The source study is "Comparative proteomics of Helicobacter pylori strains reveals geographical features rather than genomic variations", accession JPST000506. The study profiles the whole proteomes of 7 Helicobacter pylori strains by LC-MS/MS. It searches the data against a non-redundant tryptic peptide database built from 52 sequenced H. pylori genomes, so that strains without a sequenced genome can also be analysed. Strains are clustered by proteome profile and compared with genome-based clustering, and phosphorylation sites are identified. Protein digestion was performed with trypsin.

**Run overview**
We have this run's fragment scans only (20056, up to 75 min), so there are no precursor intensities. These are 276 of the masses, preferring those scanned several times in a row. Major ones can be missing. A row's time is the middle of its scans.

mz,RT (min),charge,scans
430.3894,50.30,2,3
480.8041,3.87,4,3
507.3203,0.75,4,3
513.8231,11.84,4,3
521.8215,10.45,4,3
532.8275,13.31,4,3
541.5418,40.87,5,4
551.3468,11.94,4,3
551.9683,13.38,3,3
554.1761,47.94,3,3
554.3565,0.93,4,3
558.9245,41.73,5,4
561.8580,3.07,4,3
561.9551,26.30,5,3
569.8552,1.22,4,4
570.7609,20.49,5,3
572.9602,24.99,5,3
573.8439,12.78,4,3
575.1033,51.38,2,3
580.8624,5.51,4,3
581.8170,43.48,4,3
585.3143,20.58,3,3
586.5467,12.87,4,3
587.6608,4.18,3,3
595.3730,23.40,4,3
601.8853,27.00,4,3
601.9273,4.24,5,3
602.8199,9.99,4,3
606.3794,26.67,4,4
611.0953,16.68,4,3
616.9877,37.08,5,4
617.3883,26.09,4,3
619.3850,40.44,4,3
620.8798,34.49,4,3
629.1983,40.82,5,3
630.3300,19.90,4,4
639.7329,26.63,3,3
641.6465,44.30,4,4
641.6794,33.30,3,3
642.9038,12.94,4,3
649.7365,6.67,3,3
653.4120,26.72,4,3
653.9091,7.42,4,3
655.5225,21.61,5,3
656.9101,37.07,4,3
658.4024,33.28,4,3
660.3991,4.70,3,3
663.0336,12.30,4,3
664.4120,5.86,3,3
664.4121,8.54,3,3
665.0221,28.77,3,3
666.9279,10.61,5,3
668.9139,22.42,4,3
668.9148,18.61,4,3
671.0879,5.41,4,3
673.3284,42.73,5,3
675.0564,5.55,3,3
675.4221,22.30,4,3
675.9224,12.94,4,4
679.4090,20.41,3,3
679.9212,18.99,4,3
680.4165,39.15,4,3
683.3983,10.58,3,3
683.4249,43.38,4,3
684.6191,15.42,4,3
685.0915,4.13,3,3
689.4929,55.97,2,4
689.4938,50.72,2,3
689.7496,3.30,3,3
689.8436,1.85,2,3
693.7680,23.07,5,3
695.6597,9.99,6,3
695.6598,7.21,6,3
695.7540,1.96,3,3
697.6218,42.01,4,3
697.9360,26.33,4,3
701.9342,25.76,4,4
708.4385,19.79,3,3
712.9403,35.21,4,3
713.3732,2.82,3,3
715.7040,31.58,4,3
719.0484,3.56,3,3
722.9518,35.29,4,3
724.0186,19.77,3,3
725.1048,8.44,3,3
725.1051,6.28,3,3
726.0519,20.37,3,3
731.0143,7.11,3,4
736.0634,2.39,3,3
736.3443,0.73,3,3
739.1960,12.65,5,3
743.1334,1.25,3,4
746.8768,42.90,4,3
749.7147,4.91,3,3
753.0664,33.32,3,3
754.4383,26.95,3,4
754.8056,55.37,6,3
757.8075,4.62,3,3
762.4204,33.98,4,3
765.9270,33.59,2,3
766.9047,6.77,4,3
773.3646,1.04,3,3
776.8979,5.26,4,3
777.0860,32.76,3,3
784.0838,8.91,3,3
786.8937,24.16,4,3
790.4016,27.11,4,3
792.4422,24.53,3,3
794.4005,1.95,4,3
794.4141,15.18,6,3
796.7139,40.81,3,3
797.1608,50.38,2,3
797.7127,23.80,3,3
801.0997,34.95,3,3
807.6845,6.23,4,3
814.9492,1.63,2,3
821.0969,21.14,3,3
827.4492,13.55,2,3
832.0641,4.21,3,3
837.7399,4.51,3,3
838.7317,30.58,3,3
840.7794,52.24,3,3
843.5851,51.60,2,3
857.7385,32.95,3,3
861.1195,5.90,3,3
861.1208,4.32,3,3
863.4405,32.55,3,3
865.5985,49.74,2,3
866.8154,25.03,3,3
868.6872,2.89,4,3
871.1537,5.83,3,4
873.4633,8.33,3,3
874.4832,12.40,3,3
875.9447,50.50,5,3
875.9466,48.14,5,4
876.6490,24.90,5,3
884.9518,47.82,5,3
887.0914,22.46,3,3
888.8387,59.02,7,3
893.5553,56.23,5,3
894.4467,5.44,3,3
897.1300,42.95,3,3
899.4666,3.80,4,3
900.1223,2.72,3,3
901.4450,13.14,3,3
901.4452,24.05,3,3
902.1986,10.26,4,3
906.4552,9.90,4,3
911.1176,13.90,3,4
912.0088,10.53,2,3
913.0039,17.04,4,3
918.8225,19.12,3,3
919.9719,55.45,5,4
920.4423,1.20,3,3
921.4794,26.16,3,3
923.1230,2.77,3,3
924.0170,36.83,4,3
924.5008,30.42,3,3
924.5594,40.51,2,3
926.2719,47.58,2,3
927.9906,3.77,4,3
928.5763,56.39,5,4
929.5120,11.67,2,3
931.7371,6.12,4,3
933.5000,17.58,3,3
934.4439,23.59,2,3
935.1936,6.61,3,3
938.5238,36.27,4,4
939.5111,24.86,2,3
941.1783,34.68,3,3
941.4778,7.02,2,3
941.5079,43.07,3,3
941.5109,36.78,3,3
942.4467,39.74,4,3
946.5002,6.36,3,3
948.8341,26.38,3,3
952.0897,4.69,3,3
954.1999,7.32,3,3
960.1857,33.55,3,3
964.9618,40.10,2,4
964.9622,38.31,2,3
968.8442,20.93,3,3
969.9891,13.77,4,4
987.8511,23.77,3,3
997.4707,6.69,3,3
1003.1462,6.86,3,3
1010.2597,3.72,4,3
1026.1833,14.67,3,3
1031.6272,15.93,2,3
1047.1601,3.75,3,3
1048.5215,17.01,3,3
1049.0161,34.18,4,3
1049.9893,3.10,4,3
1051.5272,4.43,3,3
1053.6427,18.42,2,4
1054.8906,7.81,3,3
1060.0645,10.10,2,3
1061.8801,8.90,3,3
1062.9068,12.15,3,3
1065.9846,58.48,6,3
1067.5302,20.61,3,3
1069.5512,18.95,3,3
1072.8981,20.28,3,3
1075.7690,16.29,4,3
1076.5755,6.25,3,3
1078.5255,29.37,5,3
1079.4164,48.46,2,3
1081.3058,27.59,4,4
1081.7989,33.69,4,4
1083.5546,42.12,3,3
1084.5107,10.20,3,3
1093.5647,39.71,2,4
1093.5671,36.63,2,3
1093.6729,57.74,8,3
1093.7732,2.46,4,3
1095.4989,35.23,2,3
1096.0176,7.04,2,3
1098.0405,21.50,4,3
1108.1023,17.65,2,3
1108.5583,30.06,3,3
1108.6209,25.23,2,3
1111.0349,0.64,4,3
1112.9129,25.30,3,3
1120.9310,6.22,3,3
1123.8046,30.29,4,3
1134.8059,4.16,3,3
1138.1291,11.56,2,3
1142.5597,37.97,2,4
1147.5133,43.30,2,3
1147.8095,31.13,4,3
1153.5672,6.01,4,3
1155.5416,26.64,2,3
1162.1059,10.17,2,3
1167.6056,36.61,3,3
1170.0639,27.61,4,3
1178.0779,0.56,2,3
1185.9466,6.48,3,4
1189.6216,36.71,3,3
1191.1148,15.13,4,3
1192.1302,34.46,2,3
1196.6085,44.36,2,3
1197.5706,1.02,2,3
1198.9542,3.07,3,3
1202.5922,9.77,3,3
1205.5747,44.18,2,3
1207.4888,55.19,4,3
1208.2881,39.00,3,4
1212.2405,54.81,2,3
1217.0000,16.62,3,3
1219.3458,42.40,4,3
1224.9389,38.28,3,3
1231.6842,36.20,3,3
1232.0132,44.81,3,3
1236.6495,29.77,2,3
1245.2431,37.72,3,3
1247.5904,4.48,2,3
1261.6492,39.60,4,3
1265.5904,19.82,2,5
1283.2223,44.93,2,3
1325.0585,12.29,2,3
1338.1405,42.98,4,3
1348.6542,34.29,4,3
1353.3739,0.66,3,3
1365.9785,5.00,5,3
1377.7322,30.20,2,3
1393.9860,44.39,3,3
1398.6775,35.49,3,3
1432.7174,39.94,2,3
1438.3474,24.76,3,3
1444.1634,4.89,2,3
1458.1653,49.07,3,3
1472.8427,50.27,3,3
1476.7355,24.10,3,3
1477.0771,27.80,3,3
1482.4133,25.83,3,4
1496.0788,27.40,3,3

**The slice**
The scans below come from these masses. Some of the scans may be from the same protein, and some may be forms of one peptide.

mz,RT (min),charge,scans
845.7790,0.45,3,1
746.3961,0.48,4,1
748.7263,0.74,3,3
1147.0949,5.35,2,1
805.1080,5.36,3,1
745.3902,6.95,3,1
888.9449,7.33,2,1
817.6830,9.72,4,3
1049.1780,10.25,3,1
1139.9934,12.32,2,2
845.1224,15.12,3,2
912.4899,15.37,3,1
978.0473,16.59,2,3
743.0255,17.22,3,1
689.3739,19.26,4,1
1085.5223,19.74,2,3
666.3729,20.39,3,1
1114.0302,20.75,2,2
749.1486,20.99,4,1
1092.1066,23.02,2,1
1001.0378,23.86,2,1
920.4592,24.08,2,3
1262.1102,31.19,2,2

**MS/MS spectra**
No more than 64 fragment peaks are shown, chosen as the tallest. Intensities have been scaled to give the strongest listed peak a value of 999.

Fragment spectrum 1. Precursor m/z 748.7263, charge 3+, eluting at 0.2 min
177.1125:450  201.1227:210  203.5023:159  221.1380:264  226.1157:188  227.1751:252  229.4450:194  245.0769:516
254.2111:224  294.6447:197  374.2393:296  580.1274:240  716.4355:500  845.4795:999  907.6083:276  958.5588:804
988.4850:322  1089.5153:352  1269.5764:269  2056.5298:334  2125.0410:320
Putative peptide: DELSDAIDSNLILEASAINIK (confidence 90%)
Marked peaks: 845.4795 = y8, 958.5588 = y9, 245.0769 = b2, 716.4355 = y7, 374.2393 = y3, 1269.5764 = b12-NH3, 227.1751 = internal LI, 201.1227 = internal LS

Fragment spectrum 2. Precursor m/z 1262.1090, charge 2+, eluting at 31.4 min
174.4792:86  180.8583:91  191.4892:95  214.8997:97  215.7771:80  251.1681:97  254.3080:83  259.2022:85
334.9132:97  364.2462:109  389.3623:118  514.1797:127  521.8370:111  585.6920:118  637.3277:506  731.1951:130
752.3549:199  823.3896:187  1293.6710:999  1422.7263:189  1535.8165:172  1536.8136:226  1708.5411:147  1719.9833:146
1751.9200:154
Putative peptide: EDEGTIEDVIEPFLLAN(+0.98)GYLER (confidence 90%)
Marked peaks: 1293.6710 = y11, 637.3277 = y5, 1536.8136 = y13 13C, 752.3549 = y6, 1422.7263 = y12, 823.3896 = y7, 1535.8165 = y13, 514.1797 = b5-H2O

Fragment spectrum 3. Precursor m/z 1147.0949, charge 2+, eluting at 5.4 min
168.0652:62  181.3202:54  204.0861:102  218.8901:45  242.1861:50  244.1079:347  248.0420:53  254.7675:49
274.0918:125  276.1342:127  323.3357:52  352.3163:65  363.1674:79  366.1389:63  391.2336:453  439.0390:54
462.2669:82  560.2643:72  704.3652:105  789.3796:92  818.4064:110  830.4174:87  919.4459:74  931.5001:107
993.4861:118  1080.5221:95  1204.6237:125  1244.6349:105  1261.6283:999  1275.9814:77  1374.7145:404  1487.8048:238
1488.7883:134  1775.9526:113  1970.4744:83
Putative peptide: GWFQSSLLIGC(+57.02)ILNNQAPFK (confidence 50%); else GWFQSSLLLGC(+57.02)ILNNQAPFK (confidence 50%)
I/L variants: identical fragment masses.
Marked peaks for the first candidate: 1261.6283 = y11, 391.2336 = y3, 1374.7145 = y12, 244.1079 = b2, 1487.8048 = y13, 276.1342 = internal FQ, 1204.6237 = y10, 818.4064 = y7, 931.5001 = y8, 704.3652 = y6, 462.2669 = y4, 363.1674 = internal FQS

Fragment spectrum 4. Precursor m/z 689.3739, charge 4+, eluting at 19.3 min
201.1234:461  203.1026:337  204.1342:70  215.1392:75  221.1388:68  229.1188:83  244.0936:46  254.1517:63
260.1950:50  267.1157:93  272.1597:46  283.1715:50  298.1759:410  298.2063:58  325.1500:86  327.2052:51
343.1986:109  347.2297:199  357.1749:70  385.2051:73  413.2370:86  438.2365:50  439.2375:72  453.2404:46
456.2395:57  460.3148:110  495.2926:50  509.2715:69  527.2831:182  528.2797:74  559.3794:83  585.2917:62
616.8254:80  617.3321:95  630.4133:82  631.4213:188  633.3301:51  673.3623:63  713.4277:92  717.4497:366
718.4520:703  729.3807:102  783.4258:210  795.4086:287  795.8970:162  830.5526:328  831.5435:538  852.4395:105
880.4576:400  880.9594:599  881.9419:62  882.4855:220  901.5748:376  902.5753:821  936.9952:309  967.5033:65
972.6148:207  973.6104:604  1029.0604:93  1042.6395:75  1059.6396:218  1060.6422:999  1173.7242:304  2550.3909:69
Putative peptide: DLQDIIAILGLDELSEEDKKIVER (confidence 90%)
Marked peaks: 880.9594 = y15 2+ 13C, 201.1234 = a2, 880.4576 = y15 2+, 936.9952 = y16 2+, 795.4086 = y13 2+, 882.4855 = b8, 729.3807 = y12-NH3 2+, 617.3321 = y10 2+ 13C, 1029.0604 = y18 2+, 229.1188 = b2, 616.8254 = y10 2+, 357.1749 = b3, 673.3623 = y11 2+, 585.2917 = b5
Probably mixed in: TTLSAAISAVLSLK/2 at m/z 687.91, with 203.1026 = b2, 260.1950 = y2, 347.2297 = y3, 460.3148 = y4, 559.3794 = y5, 630.4133 = y6, 717.4497 = y7, 901.5748 = y9, 1059.6396 = y11

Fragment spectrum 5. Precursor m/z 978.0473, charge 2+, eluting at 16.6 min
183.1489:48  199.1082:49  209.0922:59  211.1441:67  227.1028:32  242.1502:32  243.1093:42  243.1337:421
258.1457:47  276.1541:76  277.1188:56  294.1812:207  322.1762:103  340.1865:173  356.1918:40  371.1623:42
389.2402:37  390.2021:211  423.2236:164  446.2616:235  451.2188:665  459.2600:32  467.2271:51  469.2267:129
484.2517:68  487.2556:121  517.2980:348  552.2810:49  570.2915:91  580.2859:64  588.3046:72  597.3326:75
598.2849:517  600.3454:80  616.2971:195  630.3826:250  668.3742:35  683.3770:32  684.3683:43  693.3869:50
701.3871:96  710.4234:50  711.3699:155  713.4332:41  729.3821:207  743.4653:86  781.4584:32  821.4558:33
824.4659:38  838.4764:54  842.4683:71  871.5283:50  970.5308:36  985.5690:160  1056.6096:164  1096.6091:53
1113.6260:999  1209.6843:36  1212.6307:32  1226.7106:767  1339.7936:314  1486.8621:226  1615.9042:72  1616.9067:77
Putative peptide: EPLEFIIGANQIIAGLEK (confidence 99%)
Marked peaks: 1113.6260 = y11, 1226.7106 = y12, 451.2188 = b4-H2O, 598.2849 = b5-H2O, 243.1337 = internal LE, 517.2980 = y5, 1339.7936 = y13, 630.3826 = y6, 446.2616 = y4, 1486.8621 = y14, 390.2021 = internal LEF, 729.3821 = b6, 616.2971 = b5, 340.1865 = b3, 1056.6096 = y10, 985.5690 = y9, 711.3699 = b6-H2O, 469.2267 = b4, 487.2556 = internal PLEF, 322.1762 = b3-H2O, 701.3871 = a6, 743.4653 = y7, 1616.9067 = y15 13C, 276.1541 = y2, 588.3046 = a5, 1615.9042 = y15, 842.4683 = b7, 211.1441 = internal PL, 209.0922 = b2-H2O, 277.1188 = internal EF, 1096.6091 = y11-NH3, 871.5283 = y8, 199.1082 = a2, 183.1489 = internal PL-CO, 258.1457 = y2-H2O, 243.1093 = internal NQ, 356.1918 = internal NQI, 389.2402 = y3, 970.5308 = b9, 1209.6843 = y12-NH3, 227.1028 = b2, 242.1502 = internal QI, 1212.6307 = b11

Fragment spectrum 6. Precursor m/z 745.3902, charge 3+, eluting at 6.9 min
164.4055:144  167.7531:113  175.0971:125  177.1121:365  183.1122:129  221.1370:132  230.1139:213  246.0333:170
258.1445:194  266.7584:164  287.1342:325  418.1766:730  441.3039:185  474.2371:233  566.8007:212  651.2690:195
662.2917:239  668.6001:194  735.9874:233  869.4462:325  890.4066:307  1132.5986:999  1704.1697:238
Putative peptide: (+57.02)-TQMPFLDLVPSNLGLAGFEK (confidence 40%)
Marked peaks: 1132.5986 = y11, 418.1766 = b3, 287.1342 = b2, 890.4066 = b7, 662.2917 = b5, 566.8007 = y11 2+, 258.1445 = y2-H2O

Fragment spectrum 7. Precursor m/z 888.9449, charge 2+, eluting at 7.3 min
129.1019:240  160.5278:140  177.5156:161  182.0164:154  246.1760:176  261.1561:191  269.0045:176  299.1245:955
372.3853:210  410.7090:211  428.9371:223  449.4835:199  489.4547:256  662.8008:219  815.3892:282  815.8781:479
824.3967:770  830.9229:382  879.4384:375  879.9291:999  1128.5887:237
Putative peptide: no peptide assigned

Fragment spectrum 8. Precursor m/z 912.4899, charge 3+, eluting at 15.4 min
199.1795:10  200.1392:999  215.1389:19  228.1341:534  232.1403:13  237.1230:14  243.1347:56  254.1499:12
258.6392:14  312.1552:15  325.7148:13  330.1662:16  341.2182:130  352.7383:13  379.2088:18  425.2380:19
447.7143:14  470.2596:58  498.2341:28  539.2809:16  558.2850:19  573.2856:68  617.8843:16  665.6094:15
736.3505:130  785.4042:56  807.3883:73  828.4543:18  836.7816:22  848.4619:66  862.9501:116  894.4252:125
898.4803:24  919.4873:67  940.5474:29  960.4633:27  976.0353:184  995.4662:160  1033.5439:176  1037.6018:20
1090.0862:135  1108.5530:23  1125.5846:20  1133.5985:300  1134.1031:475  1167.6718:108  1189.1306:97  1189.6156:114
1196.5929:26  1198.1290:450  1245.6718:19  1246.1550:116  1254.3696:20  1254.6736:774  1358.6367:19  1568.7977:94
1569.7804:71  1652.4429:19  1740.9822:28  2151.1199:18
Putative peptide: (+57.02)-GIIESLDLLRPIYSLTSAYGHFGR (confidence 75%)
Marked peaks: 200.1392 = a2, 1254.6736 = y22 2+, 228.1341 = b2, 1134.1031 = y20 2+ 13C, 1198.1290 = y21 2+, 1133.5985 = y20 2+, 976.0353 = y17 2+, 1033.5439 = y18 2+, 995.4662 = y9, 1090.0862 = y19 2+, 736.3505 = y6, 341.2182 = b3, 894.4252 = y8, 1246.1550 = y22-NH3 2+, 862.9501 = y15 2+, 1189.6156 = y21-NH3 2+, 1167.6718 = b10, 1189.1306 = y21-H2O 2+, 1568.7977 = y14, 807.3883 = y7, 573.2856 = y5, 919.4873 = y16 2+, 470.2596 = b4, 785.4042 = b7, 243.1347 = internal IE, 498.2341 = y9 2+, 1740.9822 = b15, 898.4803 = b8, 1108.5530 = y10, 836.7816 = y22 3+, 1245.6718 = y22-H2O 2+, 1358.6367 = y12, 215.1389 = internal LT, 379.2088 = y3, 330.1662 = internal IES, 539.2809 = b5-H2O, 312.1552 = internal IES-H2O, 447.7143 = y8 2+, 258.6392 = y4 2+, 232.1403 = y2

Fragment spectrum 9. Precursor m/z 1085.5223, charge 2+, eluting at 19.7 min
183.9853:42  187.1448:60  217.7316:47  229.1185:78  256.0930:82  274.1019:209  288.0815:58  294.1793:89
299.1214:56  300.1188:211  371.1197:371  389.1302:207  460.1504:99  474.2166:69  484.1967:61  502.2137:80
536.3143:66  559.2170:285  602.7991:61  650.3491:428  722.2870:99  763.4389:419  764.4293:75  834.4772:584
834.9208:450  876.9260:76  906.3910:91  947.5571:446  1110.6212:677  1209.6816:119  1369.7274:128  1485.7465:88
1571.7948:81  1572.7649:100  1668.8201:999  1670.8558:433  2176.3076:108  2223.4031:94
Putative peptide: IDDGTPSDC(+57.02)VYLAINELFK (confidence 99%)
Marked peaks: 1668.8201 = y14, 1110.6212 = y9, 834.4772 = y7, 834.9208 = y14 2+, 947.5571 = y8, 650.3491 = y5, 763.4389 = y6, 559.2170 = internal PSDC(+57.02)V, 300.1188 = internal PSD, 274.1019 = internal DGT, 389.1302 = internal DDGT, 1369.7274 = y11, 1209.6816 = y10, 722.2870 = internal PSDC(+57.02)VY, 460.1504 = internal PSDC(+57.02), 294.1793 = y2, 256.0930 = internal DGT-H2O, 1571.7948 = y13, 502.2137 = b5, 229.1185 = b2, 876.9260 = y15-NH3 2+, 474.2166 = a5, 536.3143 = y4, 484.1967 = b5-H2O, 288.0815 = internal DDG

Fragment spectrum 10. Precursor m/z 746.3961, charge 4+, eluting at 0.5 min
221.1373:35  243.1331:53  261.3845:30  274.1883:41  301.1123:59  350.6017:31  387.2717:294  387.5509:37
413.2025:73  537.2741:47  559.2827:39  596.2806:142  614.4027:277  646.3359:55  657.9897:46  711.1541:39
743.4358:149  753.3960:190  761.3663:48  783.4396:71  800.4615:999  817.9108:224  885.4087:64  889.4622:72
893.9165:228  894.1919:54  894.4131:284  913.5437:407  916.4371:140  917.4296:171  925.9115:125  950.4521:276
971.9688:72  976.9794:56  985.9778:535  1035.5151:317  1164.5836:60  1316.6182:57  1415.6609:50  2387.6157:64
Putative peptide: SPLDN(+0.98)KPFEEYLHSQIAVIGENILVR (confidence 60%); else SPLDNKPFEEYLHSQ(+0.98)IAVIGENILVR (confidence 20%)
The peaks do not settle the modification site.
Marked peaks for the first candidate: 800.4615 = y7, 985.9778 = b17 2+, 913.5437 = y8, 1035.5151 = b18 2+, 387.2717 = y3, 894.4131 = b15 2+ 13C, 614.4027 = y5, 950.4521 = b16 2+, 893.9165 = b15 2+, 743.4358 = y6, 596.2806 = b15 3+, 413.2025 = b4, 783.4396 = y7-NH3, 885.4087 = b15-NH3 2+, 301.1123 = internal GEN, 976.9794 = b17-H2O 2+, 274.1883 = y2

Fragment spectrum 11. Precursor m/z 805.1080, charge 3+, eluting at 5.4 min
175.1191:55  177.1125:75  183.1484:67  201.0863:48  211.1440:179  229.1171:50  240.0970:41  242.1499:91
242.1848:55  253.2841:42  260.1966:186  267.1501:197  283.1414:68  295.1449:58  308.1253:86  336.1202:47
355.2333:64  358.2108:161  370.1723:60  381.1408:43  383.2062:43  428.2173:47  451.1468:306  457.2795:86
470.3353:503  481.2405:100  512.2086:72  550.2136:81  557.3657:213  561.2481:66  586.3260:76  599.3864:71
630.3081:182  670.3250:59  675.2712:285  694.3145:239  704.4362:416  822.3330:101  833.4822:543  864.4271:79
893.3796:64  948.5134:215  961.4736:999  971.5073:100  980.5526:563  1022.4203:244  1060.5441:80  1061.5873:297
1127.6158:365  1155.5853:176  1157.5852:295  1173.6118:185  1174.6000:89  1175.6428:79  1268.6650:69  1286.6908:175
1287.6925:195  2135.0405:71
Putative peptide: KIPLFVESN(+0.98)GSIFFEFSPILK (confidence 90%)
Marked peaks: 980.5526 = y8, 833.4822 = y7, 470.3353 = y4, 704.4362 = y6, 1127.6158 = y9, 557.3657 = y5, 1287.6925 = b12 13C, 260.1966 = y2, 1173.6118 = b11, 1155.5853 = b11-H2O, 1286.6908 = b12, 358.2108 = internal PLF, 457.2795 = internal PLFV, 586.3260 = internal PLFVE, 599.3864 = b5, 1268.6650 = b12-H2O, 242.1848 = b2

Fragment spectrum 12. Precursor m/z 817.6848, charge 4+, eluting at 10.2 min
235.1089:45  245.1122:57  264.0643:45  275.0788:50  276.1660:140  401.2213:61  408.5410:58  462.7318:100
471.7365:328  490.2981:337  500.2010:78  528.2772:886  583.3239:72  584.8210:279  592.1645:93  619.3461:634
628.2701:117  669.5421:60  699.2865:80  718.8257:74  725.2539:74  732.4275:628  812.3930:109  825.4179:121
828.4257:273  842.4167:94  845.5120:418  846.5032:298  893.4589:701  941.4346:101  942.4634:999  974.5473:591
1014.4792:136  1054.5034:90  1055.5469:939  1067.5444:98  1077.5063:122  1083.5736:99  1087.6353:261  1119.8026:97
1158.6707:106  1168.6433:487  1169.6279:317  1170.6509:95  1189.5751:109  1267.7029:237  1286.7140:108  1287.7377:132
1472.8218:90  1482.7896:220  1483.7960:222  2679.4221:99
Putative peptide: (+57.02)-RLGVDTENLLVSQPDTGEQALEILETITR (confidence 25%); else RLGVDTE(+57.02)NLLVSQPDTGEQALEILETITR (confidence 20%); else RLGVD(+57.02)TENLLVSQPDTGEQALEILETITR (confidence 10%)
The peaks do not settle the modification site.
Marked peaks for the first candidate: 942.4634 = b8, 1055.5469 = b9, 528.2772 = b9 2+, 893.4589 = y16 2+, 619.3461 = y5, 732.4275 = y6, 974.5473 = y8, 1168.6433 = b10, 845.5120 = y7, 490.2981 = y4, 471.7365 = b8 2+, 584.8210 = b10 2+, 828.4257 = b7, 1087.6353 = y9, 1267.7029 = b11, 1483.7960 = b13 13C, 1482.7896 = b13, 276.1660 = y2, 1286.7140 = y11, 1158.6707 = y10, 462.7318 = b8-H2O 2+, 500.2010 = internal PDTGE

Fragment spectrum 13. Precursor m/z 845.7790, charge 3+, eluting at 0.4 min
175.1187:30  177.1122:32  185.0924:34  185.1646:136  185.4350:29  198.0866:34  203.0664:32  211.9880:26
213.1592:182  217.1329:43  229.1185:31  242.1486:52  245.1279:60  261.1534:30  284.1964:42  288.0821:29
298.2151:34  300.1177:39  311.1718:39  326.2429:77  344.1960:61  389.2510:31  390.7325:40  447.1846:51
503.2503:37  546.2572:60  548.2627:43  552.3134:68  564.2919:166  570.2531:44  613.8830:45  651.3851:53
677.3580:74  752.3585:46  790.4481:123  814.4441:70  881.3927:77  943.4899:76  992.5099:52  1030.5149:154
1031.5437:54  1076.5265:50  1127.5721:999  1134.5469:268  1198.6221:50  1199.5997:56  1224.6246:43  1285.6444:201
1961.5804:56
Putative peptide: SDPFIGLYLLQSAPSEYVYTLR via the M+3 peak (confidence 99%)
Marked peaks: 1127.5721 = y9, 1285.6444 = y11, 564.2919 = y9 2+, 1030.5149 = y8, 943.4899 = y7, 814.4441 = y6, 552.3134 = y4, 245.1279 = internal PF, 651.3851 = y5, 242.1486 = internal LQ, 447.1846 = b4, 1198.6221 = y10, 217.1329 = internal PF-CO, 284.1964 = internal IGL, 300.1177 = b3, 185.0924 = internal PS, 203.0664 = b2, 389.2510 = y3, 175.1187 = y1

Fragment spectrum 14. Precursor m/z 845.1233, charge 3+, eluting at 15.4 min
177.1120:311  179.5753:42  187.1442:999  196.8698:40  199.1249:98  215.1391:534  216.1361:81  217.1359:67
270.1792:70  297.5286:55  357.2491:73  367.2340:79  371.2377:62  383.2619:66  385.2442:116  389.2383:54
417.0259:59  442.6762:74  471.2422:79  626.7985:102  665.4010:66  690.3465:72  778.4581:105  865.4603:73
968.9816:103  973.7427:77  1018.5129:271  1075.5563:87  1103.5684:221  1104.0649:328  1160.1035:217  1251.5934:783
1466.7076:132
Putative peptide: TLLGVVLEEISKPSFEC(+57.02)LELEK (confidence 90%)
Marked peaks: 187.1442 = a2, 1251.5934 = y10, 215.1391 = b2, 1104.0649 = y19 2+ 13C, 1103.5684 = y19 2+, 1160.1035 = y20 2+, 1466.7076 = y12, 385.2442 = b4, 216.1361 = internal SK, 367.2340 = b4-H2O, 471.2422 = internal VLEE, 357.2491 = a4, 690.3465 = y11 2+, 270.1792 = internal LGV, 383.2619 = internal LLGV, 389.2383 = y3

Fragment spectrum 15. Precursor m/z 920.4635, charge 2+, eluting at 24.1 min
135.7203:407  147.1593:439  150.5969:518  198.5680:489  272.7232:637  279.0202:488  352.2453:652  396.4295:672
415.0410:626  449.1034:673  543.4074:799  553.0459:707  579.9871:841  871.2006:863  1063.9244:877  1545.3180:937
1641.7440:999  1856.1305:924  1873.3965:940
Putative peptide: no confident match

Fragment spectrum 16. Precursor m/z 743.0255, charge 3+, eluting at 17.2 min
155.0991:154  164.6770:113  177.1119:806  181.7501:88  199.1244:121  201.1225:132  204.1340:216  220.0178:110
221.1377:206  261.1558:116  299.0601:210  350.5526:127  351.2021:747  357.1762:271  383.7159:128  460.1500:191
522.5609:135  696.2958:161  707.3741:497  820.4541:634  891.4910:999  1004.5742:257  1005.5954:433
Putative peptide: IDDGTPSDC(+57.02)VYLAINELFK(+57.02) (confidence 40%)
Marked peaks: 891.4910 = y7, 351.2021 = y2, 820.4541 = y6, 707.3741 = y5, 357.1762 = internal INE, 1004.5742 = y8, 204.1340 = y1, 460.1500 = internal PSDC(+57.02), 201.1225 = a2

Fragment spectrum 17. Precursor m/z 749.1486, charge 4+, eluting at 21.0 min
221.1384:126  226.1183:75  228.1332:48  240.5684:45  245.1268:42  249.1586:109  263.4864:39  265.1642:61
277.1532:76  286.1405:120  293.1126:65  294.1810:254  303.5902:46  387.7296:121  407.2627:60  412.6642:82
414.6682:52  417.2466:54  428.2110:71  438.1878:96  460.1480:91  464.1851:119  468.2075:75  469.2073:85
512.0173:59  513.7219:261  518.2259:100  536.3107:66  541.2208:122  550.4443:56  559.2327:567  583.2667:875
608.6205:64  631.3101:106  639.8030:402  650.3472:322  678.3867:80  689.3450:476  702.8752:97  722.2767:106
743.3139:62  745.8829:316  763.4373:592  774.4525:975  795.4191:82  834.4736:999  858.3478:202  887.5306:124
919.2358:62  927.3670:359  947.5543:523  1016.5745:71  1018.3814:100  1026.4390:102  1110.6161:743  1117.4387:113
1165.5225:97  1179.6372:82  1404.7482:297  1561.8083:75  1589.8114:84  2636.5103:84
Putative peptide: RH(+57.02)GGDEDLLDIVLVPGAYELPFILER (confidence 15%); else (+57.02)-RHGGDEDLLDIVLVPGAYELPFILER (confidence 5%); else (+57.02)-RHGGDEDLLDLVLVPGAYELPFILER (confidence 5%)
Marked peaks for the first candidate: 774.4525 = y6, 583.2667 = b10 2+, 689.3450 = b12 2+, 639.8030 = b11 2+, 745.8829 = b13 2+, 1404.7482 = y12, 887.5306 = y7, 387.7296 = y6 2+, 631.3101 = internal PGAYEL, 518.2259 = internal PGAYE, 1165.5225 = b10, 702.8752 = y12 2+, 469.2073 = b8 2+, 1589.8114 = b14, 795.4191 = b14 2+, 412.6642 = b7 2+, 1179.6372 = y9, 226.1183 = internal PGA, 1016.5745 = y8, 417.2466 = y3

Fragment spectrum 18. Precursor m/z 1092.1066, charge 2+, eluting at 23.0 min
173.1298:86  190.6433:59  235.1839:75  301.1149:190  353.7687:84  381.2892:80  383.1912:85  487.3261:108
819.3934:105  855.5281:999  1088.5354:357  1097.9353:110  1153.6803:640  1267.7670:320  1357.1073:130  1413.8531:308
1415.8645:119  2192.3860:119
Putative peptide: ANDLGGLEFLGQLPGTLGALVK (confidence 60%)
Marked peaks: 855.5281 = y9, 1153.6803 = y12, 1413.8531 = y14, 301.1149 = b3, 487.3261 = y5

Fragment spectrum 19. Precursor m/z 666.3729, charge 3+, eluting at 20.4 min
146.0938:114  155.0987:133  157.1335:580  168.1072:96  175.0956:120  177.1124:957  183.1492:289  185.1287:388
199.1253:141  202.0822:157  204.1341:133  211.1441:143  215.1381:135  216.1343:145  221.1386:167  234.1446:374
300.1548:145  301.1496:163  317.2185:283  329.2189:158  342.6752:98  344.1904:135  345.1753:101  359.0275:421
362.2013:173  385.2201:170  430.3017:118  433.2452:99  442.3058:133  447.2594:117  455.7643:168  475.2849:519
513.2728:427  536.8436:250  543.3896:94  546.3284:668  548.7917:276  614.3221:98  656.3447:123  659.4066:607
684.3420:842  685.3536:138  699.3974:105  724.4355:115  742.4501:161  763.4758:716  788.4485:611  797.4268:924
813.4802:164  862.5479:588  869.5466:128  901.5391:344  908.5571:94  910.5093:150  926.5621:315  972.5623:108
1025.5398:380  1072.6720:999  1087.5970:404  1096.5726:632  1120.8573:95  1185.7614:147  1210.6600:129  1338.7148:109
Putative peptide: NDRINALLDALELALQSK (confidence 99%)
Marked peaks: 797.4268 = b7, 684.3420 = b6, 546.3284 = y5, 1096.5726 = b10, 788.4485 = y7, 659.4066 = y6, 157.1335 = internal AL-CO, 475.2849 = y4, 513.2728 = b9 2+, 1087.5970 = y10, 185.1287 = internal AL, 1025.5398 = b9, 234.1446 = y2, 901.5391 = y8, 548.7917 = b10 2+, 362.2013 = y3, 385.2201 = internal DRI, 455.7643 = b8 2+, 202.0822 = a2, 910.5093 = b8, 300.1548 = internal LDA, 216.1343 = y2-H2O, 344.1904 = y3-H2O, 656.3447 = a6, 1338.7148 = b12, 972.5623 = y9, 345.1753 = y3-NH3, 342.6752 = b6 2+

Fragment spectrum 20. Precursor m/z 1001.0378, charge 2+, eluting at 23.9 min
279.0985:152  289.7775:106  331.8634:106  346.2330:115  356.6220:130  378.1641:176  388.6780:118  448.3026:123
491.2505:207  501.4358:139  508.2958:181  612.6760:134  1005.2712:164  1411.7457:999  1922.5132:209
Putative peptide: N(+0.98)YVLVPDNVISLLAENAR (confidence 55%)
Marked peaks: 1411.7457 = y13, 491.2505 = b4, 378.1641 = b3, 279.0985 = b2

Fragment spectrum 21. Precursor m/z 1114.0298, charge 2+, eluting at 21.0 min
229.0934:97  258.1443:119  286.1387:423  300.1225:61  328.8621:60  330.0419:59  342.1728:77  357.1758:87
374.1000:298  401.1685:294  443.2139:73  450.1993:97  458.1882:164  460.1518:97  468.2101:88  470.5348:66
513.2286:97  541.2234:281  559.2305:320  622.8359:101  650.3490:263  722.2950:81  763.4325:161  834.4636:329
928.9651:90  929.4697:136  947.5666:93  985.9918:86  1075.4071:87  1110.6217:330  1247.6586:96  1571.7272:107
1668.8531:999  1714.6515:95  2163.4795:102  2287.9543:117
Compared with scan 9, the neutral mass is about 57.01 Da heavier. The peaks in common include scan 9's y5, y6, y7, y8, y9 and y14. Moved by the same mass: that scan's b2 to 286.1387, b5 to 559.2305.
Putative peptide: (+57.02)-IDDGTPSDC(+57.02)VYLAINELFK (confidence 70%)
Marked peaks: 1668.8531 = y14, 286.1387 = b2, 1110.6217 = y9, 834.4636 = y7, 559.2305 = b5, 401.1685 = b3, 541.2234 = b5-H2O, 650.3490 = y5, 458.1882 = b4, 763.4325 = y6, 258.1443 = a2, 460.1518 = internal PSDC(+57.02), 947.5666 = y8, 357.1758 = internal INE

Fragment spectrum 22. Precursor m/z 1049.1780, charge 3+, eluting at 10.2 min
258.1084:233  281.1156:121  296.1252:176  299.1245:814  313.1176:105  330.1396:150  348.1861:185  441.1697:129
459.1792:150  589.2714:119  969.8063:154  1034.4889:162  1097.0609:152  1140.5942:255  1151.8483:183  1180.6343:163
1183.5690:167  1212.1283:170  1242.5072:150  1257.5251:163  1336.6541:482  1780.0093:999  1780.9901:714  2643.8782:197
Putative peptide: SNQEYTFQTEINQLLDLM(+15.99)IHSLYSNK (confidence 60%)
Marked peaks: 1336.6541 = y11, 348.1861 = y3, 330.1396 = b3, 459.1792 = b4, 441.1697 = b4-H2O, 313.1176 = b3-NH3

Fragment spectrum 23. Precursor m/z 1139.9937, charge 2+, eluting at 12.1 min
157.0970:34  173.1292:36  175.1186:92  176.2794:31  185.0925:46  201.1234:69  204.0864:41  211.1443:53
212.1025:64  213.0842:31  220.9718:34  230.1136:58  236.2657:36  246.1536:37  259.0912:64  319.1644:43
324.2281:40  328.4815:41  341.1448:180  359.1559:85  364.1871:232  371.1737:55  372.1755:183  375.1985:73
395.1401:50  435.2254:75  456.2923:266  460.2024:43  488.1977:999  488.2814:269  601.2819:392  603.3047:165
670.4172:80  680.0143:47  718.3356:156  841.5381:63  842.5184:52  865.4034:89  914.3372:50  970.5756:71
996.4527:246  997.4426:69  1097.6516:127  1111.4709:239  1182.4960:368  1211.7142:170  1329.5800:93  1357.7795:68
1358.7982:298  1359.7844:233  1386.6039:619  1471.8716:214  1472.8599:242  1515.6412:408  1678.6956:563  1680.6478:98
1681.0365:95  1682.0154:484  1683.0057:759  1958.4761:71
Putative peptide: (+57.02)-ATEEIYEGFADMFDDLAER (confidence 70%)
Marked peaks: 488.1977 = b4, 1386.6039 = y12, 1678.6956 = y14, 1515.6412 = y13, 601.2819 = b5, 488.2814 = y4, 996.4527 = y8, 1111.4709 = y9, 372.1755 = internal EEI, 341.1448 = b3-H2O, 603.3047 = y5, 718.3356 = y6, 1329.5800 = y11, 175.1186 = y1, 865.4034 = y7, 359.1559 = b3, 375.1985 = y3, 212.1025 = b2-H2O, 259.0912 = internal EE, 230.1136 = b2, 460.2024 = a4

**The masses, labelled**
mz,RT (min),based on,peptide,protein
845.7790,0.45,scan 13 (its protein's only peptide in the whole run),SDPFIGLYLLQSAPSEYVYTLR via the M+3 peak,a variant or close relative of PDZ domain-containing protein (A0AAD1DAH0) (rests on one peptide)
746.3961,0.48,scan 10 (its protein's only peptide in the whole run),SPLDN(+0.98)KPFEEYLHSQIAVIGENILVR (uncertain),"tsf, if the peptide is right (rests on one peptide)"
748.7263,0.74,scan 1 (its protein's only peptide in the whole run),DELSDAIDSNLILEASAINIK,DUF342 domain-containing protein (A0A7K1P1X4) (rests on one peptide)
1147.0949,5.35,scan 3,GWFQSSLLIGC(+57.02)ILNNQAPFK (I or L uncertain),a variant or close relative of ileS
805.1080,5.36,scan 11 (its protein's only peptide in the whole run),KIPLFVESN(+0.98)GSIFFEFSPILK,queE (rests on one peptide)
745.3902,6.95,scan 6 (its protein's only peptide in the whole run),(+57.02)-TQMPFLDLVPSNLGLAGFEK (only a guess),"ParA family protein (A0A1Q2PBS4), if the peptide is right (rests on one peptide)"
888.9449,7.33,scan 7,not assigned,-
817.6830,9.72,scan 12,(+57.02)-RLGVDTENLLVSQPDTGEQALEILETITR (only a guess),"recA, if the peptide is right"
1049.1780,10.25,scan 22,SNQEYTFQTEINQLLDLM(+15.99)IHSLYSNK (uncertain),"htpG, if the peptide is right"
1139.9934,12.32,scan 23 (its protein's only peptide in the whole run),(+57.02)-ATEEIYEGFADMFDDLAER (uncertain),"a variant or close relative of dps, if the peptide is right (rests on one peptide)"
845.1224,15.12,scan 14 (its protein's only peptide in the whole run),TLLGVVLEEISKPSFEC(+57.02)LELEK,a variant or close relative of priA (rests on one peptide)
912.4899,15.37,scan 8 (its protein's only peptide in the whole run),(+57.02)-GIIESLDLLRPIYSLTSAYGHFGR (uncertain),"metK, if the peptide is right (rests on one peptide)"
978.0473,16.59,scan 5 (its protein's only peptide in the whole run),EPLEFIIGANQIIAGLEK,a variant or close relative of slyD (rests on one peptide)
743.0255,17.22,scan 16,IDDGTPSDC(+57.02)VYLAINELFK(+57.02) (only a guess),"surE, if the peptide is right"
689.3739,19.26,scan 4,DLQDIIAILGLDELSEEDKKIVER,a variant or close relative of atpD
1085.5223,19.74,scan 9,IDDGTPSDC(+57.02)VYLAINELFK,surE
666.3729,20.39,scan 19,NDRINALLDALELALQSK,thiE
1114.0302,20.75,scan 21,(+57.02)-IDDGTPSDC(+57.02)VYLAINELFK (uncertain),"surE, if the peptide is right"
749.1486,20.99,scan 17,RH(+57.02)GGDEDLLDIVLVPGAYELPFILER (only a guess),"ribH, if the peptide is right"
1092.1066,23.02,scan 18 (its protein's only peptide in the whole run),ANDLGGLEFLGQLPGTLGALVK (uncertain),"murB, if the peptide is right (rests on one peptide)"
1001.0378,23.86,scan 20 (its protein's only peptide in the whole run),N(+0.98)YVLVPDNVISLLAENAR (uncertain),"UPF0763 protein AA977_03070 (A0A1A9HCK4), if the peptide is right (rests on one peptide)"
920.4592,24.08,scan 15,not assigned,-
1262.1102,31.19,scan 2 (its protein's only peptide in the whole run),EDEGTIEDVIEPFLLAN(+0.98)GYLER,ruvB (rests on one peptide)